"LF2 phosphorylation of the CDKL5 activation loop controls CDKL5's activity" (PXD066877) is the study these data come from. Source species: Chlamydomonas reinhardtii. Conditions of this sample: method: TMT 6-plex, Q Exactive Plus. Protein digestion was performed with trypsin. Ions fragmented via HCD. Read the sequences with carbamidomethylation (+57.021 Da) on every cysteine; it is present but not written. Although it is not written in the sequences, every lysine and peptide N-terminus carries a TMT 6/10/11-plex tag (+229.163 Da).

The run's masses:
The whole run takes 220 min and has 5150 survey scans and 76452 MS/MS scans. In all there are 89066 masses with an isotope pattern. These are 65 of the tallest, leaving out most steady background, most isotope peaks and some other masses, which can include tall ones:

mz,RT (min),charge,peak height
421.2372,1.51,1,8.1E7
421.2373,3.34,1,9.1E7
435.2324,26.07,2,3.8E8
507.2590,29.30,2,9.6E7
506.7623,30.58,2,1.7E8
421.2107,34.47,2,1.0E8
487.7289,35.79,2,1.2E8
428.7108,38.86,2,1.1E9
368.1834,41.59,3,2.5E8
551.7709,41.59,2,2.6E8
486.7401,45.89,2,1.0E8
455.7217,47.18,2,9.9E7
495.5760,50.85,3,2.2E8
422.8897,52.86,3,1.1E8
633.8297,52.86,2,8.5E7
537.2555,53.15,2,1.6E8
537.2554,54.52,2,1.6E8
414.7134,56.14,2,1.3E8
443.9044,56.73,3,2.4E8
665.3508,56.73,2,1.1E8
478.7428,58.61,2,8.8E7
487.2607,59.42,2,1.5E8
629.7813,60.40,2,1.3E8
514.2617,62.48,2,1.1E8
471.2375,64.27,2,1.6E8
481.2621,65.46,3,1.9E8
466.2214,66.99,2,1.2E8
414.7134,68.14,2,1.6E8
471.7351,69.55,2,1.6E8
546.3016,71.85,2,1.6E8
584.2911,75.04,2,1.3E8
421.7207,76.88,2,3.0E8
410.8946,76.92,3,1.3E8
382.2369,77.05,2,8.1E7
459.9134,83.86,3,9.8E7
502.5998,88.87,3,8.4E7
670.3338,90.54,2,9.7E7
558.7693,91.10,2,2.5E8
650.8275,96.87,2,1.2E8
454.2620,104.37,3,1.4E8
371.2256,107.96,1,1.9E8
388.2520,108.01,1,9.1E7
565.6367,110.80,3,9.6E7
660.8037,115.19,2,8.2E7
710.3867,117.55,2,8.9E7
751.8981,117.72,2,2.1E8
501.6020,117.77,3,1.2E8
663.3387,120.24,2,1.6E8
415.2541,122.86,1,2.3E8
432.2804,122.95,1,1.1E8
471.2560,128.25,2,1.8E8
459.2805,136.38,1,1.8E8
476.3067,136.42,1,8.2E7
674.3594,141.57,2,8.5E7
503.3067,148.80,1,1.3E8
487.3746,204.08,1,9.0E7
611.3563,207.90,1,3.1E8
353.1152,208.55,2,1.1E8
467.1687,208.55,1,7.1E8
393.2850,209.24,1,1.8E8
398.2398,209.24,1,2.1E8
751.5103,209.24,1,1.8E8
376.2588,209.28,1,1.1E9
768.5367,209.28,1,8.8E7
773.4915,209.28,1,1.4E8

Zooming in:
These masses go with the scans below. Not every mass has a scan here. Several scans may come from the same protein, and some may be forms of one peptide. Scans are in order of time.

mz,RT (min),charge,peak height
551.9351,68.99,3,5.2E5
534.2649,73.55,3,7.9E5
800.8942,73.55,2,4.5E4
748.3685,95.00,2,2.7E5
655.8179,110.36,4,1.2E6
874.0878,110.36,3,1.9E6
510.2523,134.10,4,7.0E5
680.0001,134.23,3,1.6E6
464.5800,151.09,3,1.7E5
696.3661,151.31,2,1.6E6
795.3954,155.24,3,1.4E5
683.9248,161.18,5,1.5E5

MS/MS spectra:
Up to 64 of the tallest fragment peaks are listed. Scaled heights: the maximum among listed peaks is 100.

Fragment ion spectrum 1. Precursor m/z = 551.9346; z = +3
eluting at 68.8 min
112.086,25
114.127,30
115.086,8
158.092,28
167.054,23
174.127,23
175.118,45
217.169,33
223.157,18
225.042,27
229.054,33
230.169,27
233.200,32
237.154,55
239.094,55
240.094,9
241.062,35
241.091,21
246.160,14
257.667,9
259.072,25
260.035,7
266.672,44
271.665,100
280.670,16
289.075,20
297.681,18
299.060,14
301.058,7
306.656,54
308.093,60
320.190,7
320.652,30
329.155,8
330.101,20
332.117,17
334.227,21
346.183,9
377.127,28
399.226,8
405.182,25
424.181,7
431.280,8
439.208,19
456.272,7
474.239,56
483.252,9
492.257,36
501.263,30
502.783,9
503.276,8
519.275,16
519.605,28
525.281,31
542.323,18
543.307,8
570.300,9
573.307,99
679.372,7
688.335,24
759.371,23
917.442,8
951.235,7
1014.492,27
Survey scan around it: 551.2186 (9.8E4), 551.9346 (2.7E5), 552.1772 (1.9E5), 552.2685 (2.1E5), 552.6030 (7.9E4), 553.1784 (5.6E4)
Best hit: SRS[Phospho]PGTADVGANGR
Certainty: 0.99
Peak identities:
m/z 271.67: b3-98^2
m/z 573.31: y6
m/z 474.24: y5
m/z 237.15: b2^2
m/z 175.12: y1
m/z 492.26: b8-98^2
m/z 320.65: b3^2
m/z 158.09: y1-17
m/z 519.61: precursor-98^3 13C
m/z 1014.49: y11
m/z 230.17: whole tag
m/z 112.09: immonium R-17
m/z 688.34: y7
m/z 759.37: y8
m/z 439.21: b6-18^2
m/z 542.32: b3-98
m/z 519.28: precursor-98^3
m/z 570.30: b10-98^2
m/z 346.18: y3
m/z 399.23: b6-98^2
m/z 329.16: y3-17
m/z 917.44: y10
m/z 456.27: b2-17
m/z 320.19: b4-98^2

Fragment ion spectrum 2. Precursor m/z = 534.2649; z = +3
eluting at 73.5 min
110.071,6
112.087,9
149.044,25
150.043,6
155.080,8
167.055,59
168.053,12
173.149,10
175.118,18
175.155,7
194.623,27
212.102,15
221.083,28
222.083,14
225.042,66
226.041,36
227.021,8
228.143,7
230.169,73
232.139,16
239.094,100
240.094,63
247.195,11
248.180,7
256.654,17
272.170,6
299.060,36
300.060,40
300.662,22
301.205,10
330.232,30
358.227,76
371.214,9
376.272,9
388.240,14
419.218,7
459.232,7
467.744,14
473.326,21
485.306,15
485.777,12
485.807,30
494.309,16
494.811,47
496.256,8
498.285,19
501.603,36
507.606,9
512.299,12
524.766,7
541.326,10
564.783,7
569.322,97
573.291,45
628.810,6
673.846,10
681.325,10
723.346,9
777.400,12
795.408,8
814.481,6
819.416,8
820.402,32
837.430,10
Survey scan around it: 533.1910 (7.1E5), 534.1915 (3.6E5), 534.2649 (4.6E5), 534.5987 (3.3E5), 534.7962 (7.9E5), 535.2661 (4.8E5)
Best hit: QPGGPPAS[Phospho]PDRGR
Certainty: 0.99
Peak identities:
m/z 569.32: b4
m/z 358.23: b1
m/z 230.17: whole tag
m/z 573.29: y12-98^2
m/z 501.60: precursor-98^3
m/z 330.23: a1
m/z 194.62: y3^2
m/z 300.66: y5^2
m/z 175.12: y1
m/z 232.14: y2
m/z 212.10: int. PGG
m/z 388.24: y3
m/z 467.74: y9-98^2
m/z 512.30: b3
m/z 837.43: y8-98
m/z 541.33: a4
m/z 112.09: immonium R-17
m/z 371.21: y3-17
m/z 496.26: y10-98^2
m/z 524.77: y11-98^2
m/z 419.22: y8-98^2

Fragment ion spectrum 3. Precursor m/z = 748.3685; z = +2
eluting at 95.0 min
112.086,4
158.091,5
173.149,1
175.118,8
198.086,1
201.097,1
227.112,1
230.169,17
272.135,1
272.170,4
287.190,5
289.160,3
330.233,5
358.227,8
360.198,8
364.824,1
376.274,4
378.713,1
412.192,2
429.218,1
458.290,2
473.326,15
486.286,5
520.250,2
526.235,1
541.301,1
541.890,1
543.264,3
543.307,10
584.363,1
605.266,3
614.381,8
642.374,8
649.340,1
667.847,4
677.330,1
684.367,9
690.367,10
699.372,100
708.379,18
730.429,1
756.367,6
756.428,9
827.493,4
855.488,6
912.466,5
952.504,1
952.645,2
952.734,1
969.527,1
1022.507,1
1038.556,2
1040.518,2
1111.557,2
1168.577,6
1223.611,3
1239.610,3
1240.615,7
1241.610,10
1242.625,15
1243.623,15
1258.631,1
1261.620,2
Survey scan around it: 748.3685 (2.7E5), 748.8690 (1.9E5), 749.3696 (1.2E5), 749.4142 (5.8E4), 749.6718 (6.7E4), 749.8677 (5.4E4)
Best hit: GAQGVGGVGGS[Phospho]AGGR
Certainty: 0.99
Peak identities:
m/z 699.37: precursor-98^2
m/z 230.17: whole tag
m/z 543.31: b4
m/z 175.12: y1
m/z 642.37: b5
m/z 360.20: y4
m/z 614.38: a5
m/z 358.23: b2
m/z 756.37: y10-98
m/z 855.49: b8
m/z 486.29: b3
m/z 912.47: y12-98
m/z 158.09: y1-17
m/z 287.19: b1
m/z 330.23: a2
m/z 827.49: a8
m/z 112.09: immonium R-17
m/z 289.16: y3
m/z 605.27: y14^2
m/z 543.26: y7-98
m/z 458.29: a3
m/z 1111.56: y14-98
m/z 1040.52: y13-98
m/z 1038.56: b11-98
m/z 272.14: y3-17
m/z 969.53: b10
m/z 429.22: y5-98
m/z 952.50: b10-17

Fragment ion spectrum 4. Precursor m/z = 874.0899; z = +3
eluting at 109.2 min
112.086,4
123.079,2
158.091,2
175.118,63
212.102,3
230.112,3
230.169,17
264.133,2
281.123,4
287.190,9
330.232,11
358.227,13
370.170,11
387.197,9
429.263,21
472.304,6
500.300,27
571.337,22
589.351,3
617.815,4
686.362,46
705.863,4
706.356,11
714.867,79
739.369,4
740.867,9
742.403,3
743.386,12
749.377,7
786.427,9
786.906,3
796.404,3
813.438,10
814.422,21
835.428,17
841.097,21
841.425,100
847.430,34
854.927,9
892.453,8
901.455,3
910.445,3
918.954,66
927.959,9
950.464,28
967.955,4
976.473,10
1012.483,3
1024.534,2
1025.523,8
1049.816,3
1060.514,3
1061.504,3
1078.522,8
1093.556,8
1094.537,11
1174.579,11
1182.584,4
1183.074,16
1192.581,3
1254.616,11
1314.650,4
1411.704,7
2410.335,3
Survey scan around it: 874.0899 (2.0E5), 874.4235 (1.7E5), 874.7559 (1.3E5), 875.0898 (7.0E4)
Best hit: GAAAAN[Deamidated]GAPNS[Phospho]PPRQPGGPPASPDR
Certainty: 0.90
Peak identities:
m/z 841.43: precursor-98^3
m/z 714.87: y14^2
m/z 918.95: y19-98^2
m/z 175.12: y1
m/z 686.36: b6
m/z 950.46: y10
m/z 500.30: b4
m/z 571.34: b5
m/z 429.26: b3
m/z 814.42: b8
m/z 230.17: whole tag
m/z 835.43: b16-98^2
m/z 358.23: b2
m/z 743.39: b7
m/z 370.17: y3-17
m/z 1174.58: b24-98^2
m/z 1094.54: b11-98
m/z 330.23: a2
m/z 706.36: y14-17^2
m/z 976.47: y20-98^2
m/z 786.43: a8
m/z 387.20: y3
m/z 287.19: b1
m/z 854.93: y17-98^2
m/z 1025.52: b10
m/z 892.45: b18-98^2
m/z 1078.52: y11
m/z 749.38: y15-98^2
m/z 1411.70: y14-17
m/z 472.30: a4
m/z 112.09: immonium R-17
m/z 617.82: y12^2
m/z 739.37: y7
m/z 705.86: y14-18^2
m/z 1314.65: y13-17
m/z 212.10: int. PN
m/z 1061.50: y11-17
m/z 786.91: b15-98^2
m/z 1060.51: y11-18
m/z 264.13: y5-18^2
m/z 158.09: y1-17

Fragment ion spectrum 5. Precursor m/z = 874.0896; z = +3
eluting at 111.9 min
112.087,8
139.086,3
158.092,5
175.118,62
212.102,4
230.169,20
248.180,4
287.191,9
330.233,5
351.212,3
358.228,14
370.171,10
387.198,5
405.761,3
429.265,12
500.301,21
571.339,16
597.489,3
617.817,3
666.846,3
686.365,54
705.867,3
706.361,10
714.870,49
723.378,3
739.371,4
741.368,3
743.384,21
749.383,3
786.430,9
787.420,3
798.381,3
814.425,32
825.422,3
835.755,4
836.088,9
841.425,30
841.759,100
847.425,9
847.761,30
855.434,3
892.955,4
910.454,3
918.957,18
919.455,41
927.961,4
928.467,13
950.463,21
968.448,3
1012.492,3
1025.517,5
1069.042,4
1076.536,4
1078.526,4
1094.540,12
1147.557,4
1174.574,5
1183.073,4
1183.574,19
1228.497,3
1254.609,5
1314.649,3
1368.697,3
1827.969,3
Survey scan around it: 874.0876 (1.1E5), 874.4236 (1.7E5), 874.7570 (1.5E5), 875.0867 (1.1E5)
Same precursor as scan 4, but 3 min later. Shared peaks include scan 4's b10, y1, y3, y7, y10, y11, y12^2 and y14^2.
Best hit: GAAAAN[Deamidated]GAPNS[Phospho]PPRQPGGPPASPDR
Certainty: 0.90
Peak identities:
m/z 175.12: y1
m/z 686.37: b6
m/z 714.87: y14^2
m/z 814.43: b8
m/z 841.43: precursor-98^3
m/z 950.46: y10
m/z 500.30: b4
m/z 743.38: b7
m/z 230.17: whole tag
m/z 918.96: y19-98^2
m/z 571.34: b5
m/z 358.23: b2
m/z 429.27: b3
m/z 1094.54: b11-98
m/z 370.17: y3-17
m/z 706.36: y14-17^2
m/z 287.19: b1
m/z 786.43: a8
m/z 112.09: immonium R-17
m/z 330.23: a2
m/z 1174.57: b24-98^2
m/z 1025.52: b10
m/z 387.20: y3
m/z 158.09: y1-17
m/z 739.37: y7
m/z 1078.53: y11
m/z 212.10: int. PN
m/z 1314.65: y13-17
m/z 705.87: y14-18^2
m/z 617.82: y12^2
m/z 351.21: int. PPR
m/z 749.38: y15-98^2

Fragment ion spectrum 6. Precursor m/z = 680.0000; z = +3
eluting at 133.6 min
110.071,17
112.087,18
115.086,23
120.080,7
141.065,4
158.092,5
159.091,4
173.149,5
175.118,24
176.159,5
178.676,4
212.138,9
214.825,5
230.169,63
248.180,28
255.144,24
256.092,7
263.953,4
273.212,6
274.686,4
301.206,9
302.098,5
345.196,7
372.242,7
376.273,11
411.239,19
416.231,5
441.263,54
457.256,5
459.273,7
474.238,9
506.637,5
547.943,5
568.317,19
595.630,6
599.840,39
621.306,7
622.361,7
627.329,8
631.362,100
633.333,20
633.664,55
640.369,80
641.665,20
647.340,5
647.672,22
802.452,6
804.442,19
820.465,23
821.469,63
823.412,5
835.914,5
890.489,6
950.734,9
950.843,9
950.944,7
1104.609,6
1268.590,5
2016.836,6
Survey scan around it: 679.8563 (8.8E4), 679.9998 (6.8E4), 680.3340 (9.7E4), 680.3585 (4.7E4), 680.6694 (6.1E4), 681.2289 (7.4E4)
Best hit: DEFWSRS[Phospho]PRPAQPR
Certainty: 0.98
Peak identities:
m/z 821.47: y7
m/z 230.17: whole tag
m/z 175.12: y1
m/z 255.14: y2-17
m/z 804.44: y7-17
m/z 568.32: y5
m/z 411.24: y7^2
m/z 112.09: immonium R-17
m/z 474.24: b2
m/z 345.20: b1
m/z 621.31: b3
m/z 120.08: immonium F
m/z 890.49: y8-98
m/z 647.34: precursor-98^3
m/z 158.09: y1-17
m/z 159.09: immonium W

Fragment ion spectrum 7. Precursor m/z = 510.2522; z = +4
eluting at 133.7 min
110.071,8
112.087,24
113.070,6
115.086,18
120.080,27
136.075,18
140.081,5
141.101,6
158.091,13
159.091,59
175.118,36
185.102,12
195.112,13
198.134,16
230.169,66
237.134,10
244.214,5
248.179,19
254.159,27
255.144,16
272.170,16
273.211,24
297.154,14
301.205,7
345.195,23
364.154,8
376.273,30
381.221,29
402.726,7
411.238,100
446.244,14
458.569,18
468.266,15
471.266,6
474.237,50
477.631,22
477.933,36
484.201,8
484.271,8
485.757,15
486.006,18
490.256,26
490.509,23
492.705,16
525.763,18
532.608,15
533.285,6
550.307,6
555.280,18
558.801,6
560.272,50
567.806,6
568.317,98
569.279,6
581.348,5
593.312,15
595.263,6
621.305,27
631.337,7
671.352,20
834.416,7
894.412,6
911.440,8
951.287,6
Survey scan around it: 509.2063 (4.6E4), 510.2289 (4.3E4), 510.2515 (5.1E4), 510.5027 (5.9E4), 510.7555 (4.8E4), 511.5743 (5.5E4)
Same neutral mass as scan 6, at another charge and at about the same time. Recurring here: that scan's b1, b2, b3, y1, y5 and y7^2.
Best hit: DEFWSRS[Phospho]PRPAQPR
Certainty: 0.99
Peak identities:
m/z 411.24: y7^2
m/z 568.32: y5
m/z 230.17: whole tag
m/z 159.09: immonium W
m/z 560.27: b7-98^2
m/z 474.24: b2
m/z 175.12: y1
m/z 120.08: immonium F
m/z 621.31: b3
m/z 254.16: y2-18
m/z 112.09: immonium R-17
m/z 345.20: b1
m/z 525.76: b6^2
m/z 486.01: precursor-98^4 13C
m/z 272.17: y2
m/z 255.14: y2-17
m/z 485.76: precursor-98^4
m/z 593.31: a3
m/z 297.15: int. PAQ
m/z 446.24: a2
m/z 158.09: y1-17
m/z 402.73: y7-17^2
m/z 894.41: b5
m/z 550.31: int. PRPAQ
m/z 471.27: y4

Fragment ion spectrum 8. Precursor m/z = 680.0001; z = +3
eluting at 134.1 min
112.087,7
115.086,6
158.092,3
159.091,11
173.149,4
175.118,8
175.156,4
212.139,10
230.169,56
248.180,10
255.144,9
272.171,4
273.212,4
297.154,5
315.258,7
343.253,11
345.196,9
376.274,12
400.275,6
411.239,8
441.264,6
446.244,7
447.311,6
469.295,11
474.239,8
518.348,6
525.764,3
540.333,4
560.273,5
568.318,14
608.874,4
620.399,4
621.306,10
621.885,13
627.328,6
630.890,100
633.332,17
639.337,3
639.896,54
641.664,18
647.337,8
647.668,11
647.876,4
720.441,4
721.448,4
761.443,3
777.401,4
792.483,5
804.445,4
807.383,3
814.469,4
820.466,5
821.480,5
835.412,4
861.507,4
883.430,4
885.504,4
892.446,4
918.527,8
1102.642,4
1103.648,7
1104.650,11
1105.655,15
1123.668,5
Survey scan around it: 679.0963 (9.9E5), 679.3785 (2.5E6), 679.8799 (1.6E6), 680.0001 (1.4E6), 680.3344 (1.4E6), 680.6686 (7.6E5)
The same precursor as scan 6. Recurring here: scan 6's b1, b2, b3, y1, y5 and y7^2.
Best hit: DEFWSRS[Phospho]PRPAQPR
Certainty: 0.95
Peak identities:
m/z 230.17: whole tag
m/z 568.32: y5
m/z 647.67: precursor-98^3 13C
m/z 159.09: immonium W
m/z 621.31: b3
m/z 345.20: b1
m/z 255.14: y2-17
m/z 175.12: y1
m/z 474.24: b2
m/z 411.24: y7^2
m/z 647.34: precursor-98^3
m/z 112.09: immonium R-17
m/z 446.24: a2
m/z 560.27: b7-98^2
m/z 804.45: y7-17
m/z 272.17: y2
m/z 807.38: b4
m/z 525.76: b6^2
m/z 158.09: y1-17

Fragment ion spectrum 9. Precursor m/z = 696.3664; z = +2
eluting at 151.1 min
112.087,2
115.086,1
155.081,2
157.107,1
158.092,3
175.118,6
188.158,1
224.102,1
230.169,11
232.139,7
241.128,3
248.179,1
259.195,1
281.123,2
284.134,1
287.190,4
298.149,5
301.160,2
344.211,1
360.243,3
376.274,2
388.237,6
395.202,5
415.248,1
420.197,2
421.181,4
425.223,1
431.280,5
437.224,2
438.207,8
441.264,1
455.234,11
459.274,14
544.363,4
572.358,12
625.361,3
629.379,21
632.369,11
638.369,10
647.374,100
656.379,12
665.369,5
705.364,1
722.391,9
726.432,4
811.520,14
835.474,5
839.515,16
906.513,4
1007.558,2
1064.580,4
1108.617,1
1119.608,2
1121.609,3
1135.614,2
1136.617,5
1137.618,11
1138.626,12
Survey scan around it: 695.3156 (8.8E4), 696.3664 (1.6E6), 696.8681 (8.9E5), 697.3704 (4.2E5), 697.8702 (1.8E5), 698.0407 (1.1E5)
Best hit: GTALGPLPGS[Phospho]GR
Certainty: 0.99
Peak identities:
m/z 647.37: precursor-98^2
m/z 629.38: b5
m/z 839.52: b7
m/z 811.52: a7
m/z 459.27: b3
m/z 572.36: b4
m/z 455.23: y5-98
m/z 230.17: whole tag
m/z 722.39: y8-98
m/z 232.14: y2
m/z 388.24: b2
m/z 175.12: y1
m/z 431.28: a3
m/z 835.47: y9-98
m/z 665.37: y7-98
m/z 544.36: a4
m/z 906.51: y10-98
m/z 287.19: b1
m/z 726.43: b6
m/z 360.24: a2
m/z 158.09: y1-17
m/z 1007.56: y11-98
m/z 112.09: immonium R-17
m/z 155.08: int. GP
m/z 301.16: y3-98
m/z 259.20: a1
m/z 441.26: b3-18
m/z 157.11: y1-18

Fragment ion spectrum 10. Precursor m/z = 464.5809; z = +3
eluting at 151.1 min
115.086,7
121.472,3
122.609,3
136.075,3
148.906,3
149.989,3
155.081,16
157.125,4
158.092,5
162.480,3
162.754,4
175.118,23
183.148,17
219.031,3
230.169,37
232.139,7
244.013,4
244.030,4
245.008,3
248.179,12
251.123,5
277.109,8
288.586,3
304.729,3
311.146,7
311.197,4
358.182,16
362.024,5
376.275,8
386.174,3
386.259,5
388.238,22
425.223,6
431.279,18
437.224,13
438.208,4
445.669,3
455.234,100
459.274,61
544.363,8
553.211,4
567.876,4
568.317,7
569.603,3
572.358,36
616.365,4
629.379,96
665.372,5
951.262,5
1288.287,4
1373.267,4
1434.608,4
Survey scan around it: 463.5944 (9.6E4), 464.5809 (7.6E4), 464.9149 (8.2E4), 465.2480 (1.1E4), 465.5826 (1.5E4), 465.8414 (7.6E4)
Same neutral mass as scan 9, at another charge and at about the same time. Recurring here: scan 9's b2, b3, b4, b5, y1 and y2.
Best hit: GTALGPLPGS[Phospho]GR
Certainty: 0.99
Peak identities:
m/z 455.23: y5-98
m/z 629.38: b5
m/z 459.27: b3
m/z 230.17: whole tag
m/z 572.36: b4
m/z 175.12: y1
m/z 388.24: b2
m/z 431.28: a3
m/z 358.18: y4-98
m/z 155.08: int. GP
m/z 277.11: y5^2
m/z 544.36: a4
m/z 568.32: y6-98
m/z 232.14: y2
m/z 158.09: y1-17
m/z 665.37: y7-98
m/z 553.21: y5

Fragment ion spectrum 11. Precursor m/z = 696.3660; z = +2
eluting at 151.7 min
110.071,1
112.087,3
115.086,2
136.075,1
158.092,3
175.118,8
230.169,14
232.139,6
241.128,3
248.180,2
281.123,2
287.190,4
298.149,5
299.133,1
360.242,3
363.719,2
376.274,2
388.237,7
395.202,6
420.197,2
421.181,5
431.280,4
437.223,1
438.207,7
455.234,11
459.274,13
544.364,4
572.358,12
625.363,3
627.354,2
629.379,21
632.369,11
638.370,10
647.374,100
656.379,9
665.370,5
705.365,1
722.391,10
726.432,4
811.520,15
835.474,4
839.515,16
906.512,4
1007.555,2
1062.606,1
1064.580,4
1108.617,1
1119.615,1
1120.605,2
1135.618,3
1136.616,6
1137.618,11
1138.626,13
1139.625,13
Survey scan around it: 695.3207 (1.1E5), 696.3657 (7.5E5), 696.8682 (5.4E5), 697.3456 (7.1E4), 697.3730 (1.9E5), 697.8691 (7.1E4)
The same precursor as scan 9. The peaks in common include that scan's b2, b3, b4, b5, b6, b7, y1 and y2.
Best hit: GTALGPLPGS[Phospho]GR
Certainty: 0.99
Peak identities:
m/z 647.37: precursor-98^2
m/z 629.38: b5
m/z 839.52: b7
m/z 811.52: a7
m/z 230.17: whole tag
m/z 459.27: b3
m/z 572.36: b4
m/z 455.23: y5-98
m/z 722.39: y8-98
m/z 175.12: y1
m/z 388.24: b2
m/z 232.14: y2
m/z 665.37: y7-98
m/z 544.36: a4
m/z 287.19: b1
m/z 906.51: y10-98
m/z 431.28: a3
m/z 835.47: y9-98
m/z 726.43: b6
m/z 158.09: y1-17
m/z 112.09: immonium R-17
m/z 360.24: a2
m/z 1007.56: y11-98
m/z 1062.61: b10-98

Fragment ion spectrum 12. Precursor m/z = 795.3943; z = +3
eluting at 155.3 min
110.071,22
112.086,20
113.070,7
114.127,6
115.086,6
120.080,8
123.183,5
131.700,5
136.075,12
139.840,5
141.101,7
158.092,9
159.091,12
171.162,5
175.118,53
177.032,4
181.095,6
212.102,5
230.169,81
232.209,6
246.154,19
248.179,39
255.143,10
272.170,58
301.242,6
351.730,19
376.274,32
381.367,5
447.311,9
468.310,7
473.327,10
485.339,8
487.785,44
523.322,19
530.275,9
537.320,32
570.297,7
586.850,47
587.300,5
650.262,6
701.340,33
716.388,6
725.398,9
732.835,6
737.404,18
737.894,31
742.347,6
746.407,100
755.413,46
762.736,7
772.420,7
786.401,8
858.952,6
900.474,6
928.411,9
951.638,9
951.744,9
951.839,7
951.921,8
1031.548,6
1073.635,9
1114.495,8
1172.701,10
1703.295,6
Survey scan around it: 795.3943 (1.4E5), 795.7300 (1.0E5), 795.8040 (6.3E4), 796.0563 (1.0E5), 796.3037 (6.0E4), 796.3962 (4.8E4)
Best hit: KDSAGGVVWADGDSAGT[Phospho]PR
Certainty: 0.80
Next best: KDSAGGVVWADGDS[Phospho]AGTPR, 0.20
Peak identities under the best match:
m/z 230.17: whole tag
m/z 272.17: y2
m/z 175.12: y1
m/z 586.85: b8^2
m/z 487.79: b6^2
m/z 537.32: b7^2
m/z 112.09: immonium R-17
m/z 351.73: b2^2
m/z 159.09: immonium W
m/z 1172.70: b8
m/z 255.14: y2-17
m/z 928.41: y10-98
m/z 1073.64: b7
m/z 158.09: y1-17
m/z 1114.50: y11-98
m/z 762.74: precursor-98^3
m/z 570.30: y6-98
m/z 650.26: y6-18
m/z 742.35: y8-98
m/z 858.95: b13^2

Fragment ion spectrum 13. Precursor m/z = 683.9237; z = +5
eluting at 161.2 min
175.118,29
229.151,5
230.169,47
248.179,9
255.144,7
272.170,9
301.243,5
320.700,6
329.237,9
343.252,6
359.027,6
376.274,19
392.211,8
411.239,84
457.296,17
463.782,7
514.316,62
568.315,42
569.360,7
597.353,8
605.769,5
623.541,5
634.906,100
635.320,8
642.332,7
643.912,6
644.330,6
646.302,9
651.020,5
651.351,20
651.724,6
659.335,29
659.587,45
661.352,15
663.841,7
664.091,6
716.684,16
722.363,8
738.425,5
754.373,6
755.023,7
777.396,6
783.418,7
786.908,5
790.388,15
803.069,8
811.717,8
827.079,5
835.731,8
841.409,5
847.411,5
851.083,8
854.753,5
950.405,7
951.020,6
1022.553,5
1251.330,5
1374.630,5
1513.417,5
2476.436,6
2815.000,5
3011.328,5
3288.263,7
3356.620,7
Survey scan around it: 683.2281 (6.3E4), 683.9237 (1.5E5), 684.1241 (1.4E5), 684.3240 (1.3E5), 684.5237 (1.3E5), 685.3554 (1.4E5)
Relative to scan 7, the neutral mass is about 1377.60 Da heavier. Recurring here: that scan's y1, y2, y5 and y7^2.
Best hit: VQGM[Oxidation]ADELNTM[Oxidation]RDEFWSRS[Phospho]PRPAQPR
Certainty: 0.75
Next best: VQGM[Oxidation]ADELNTM[Oxidation]RDEFWS[Phospho]RSPRPAQPR, 0.10; VQGM[Oxidation]ADELNT[Phospho]M[Oxidation]RDEFWSRSPRPAQPR, 0.05
Peak identities under the best match:
m/z 411.24: y7^2
m/z 514.32: b3
m/z 230.17: whole tag
m/z 568.32: y5
m/z 175.12: y1
m/z 457.30: b2
m/z 661.35: b4
m/z 329.24: b1
m/z 272.17: y2
m/z 597.35: b4-64
m/z 255.14: y2-17
m/z 783.42: b6-64
m/z 644.33: b4-17
m/z 847.41: b6
m/z 301.24: a1

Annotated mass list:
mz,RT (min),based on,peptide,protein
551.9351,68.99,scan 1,SRS[Phospho]PGTADVGANGR,Flagellar associated protein (A0A2K3D3W4)
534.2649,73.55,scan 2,QPGGPPAS[Phospho]PDRGR,Flagellar associated protein (A0A2K3D3W4)
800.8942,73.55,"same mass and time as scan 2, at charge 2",QPGGPPAS[Phospho]PDRGR,Flagellar associated protein (A0A2K3D3W4)
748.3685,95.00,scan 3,GAQGVGGVGGS[Phospho]AGGR,Flagellar associated protein (A0A2K3D3W4)
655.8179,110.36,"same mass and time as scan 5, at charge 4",GAAAAN[Deamidated]GAPNS[Phospho]PPRQPGGPPASPDR,Flagellar associated protein (A0A2K3D3W4)
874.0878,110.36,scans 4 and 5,GAAAAN[Deamidated]GAPNS[Phospho]PPRQPGGPPASPDR,Flagellar associated protein (A0A2K3D3W4)
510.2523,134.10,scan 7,DEFWSRS[Phospho]PRPAQPR,Flagellar associated protein (A0A2K3D3W4)
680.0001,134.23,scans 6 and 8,DEFWSRS[Phospho]PRPAQPR,Flagellar associated protein (A0A2K3D3W4)
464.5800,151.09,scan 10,GTALGPLPGS[Phospho]GR,Flagellar associated protein (A0A2K3D3W4)
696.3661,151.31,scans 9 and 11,GTALGPLPGS[Phospho]GR,Flagellar associated protein (A0A2K3D3W4)
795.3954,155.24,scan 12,KDSAGGVVWADGDSAGT[Phospho]PR (site uncertain),Flagellar associated protein (A0A2K3D3W4)
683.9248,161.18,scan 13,VQGM[Oxidation]ADELNTM[Oxidation]RDEFWSRS[Phospho]PRPAQPR (site uncertain),Flagellar associated protein (A0A2K3D3W4)

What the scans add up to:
- Scans 1, 2, 3, 4, 5, 6, 7, 8, 9, 10, 11, 12 and 13: 8 peptides of Flagellar associated protein (CHLRE_12g518050v5, A0A2K3D3W4). These scans cover residues 154-168, 206-231, 392-418, 641-666 and 1445-1463 of its 1468 residues.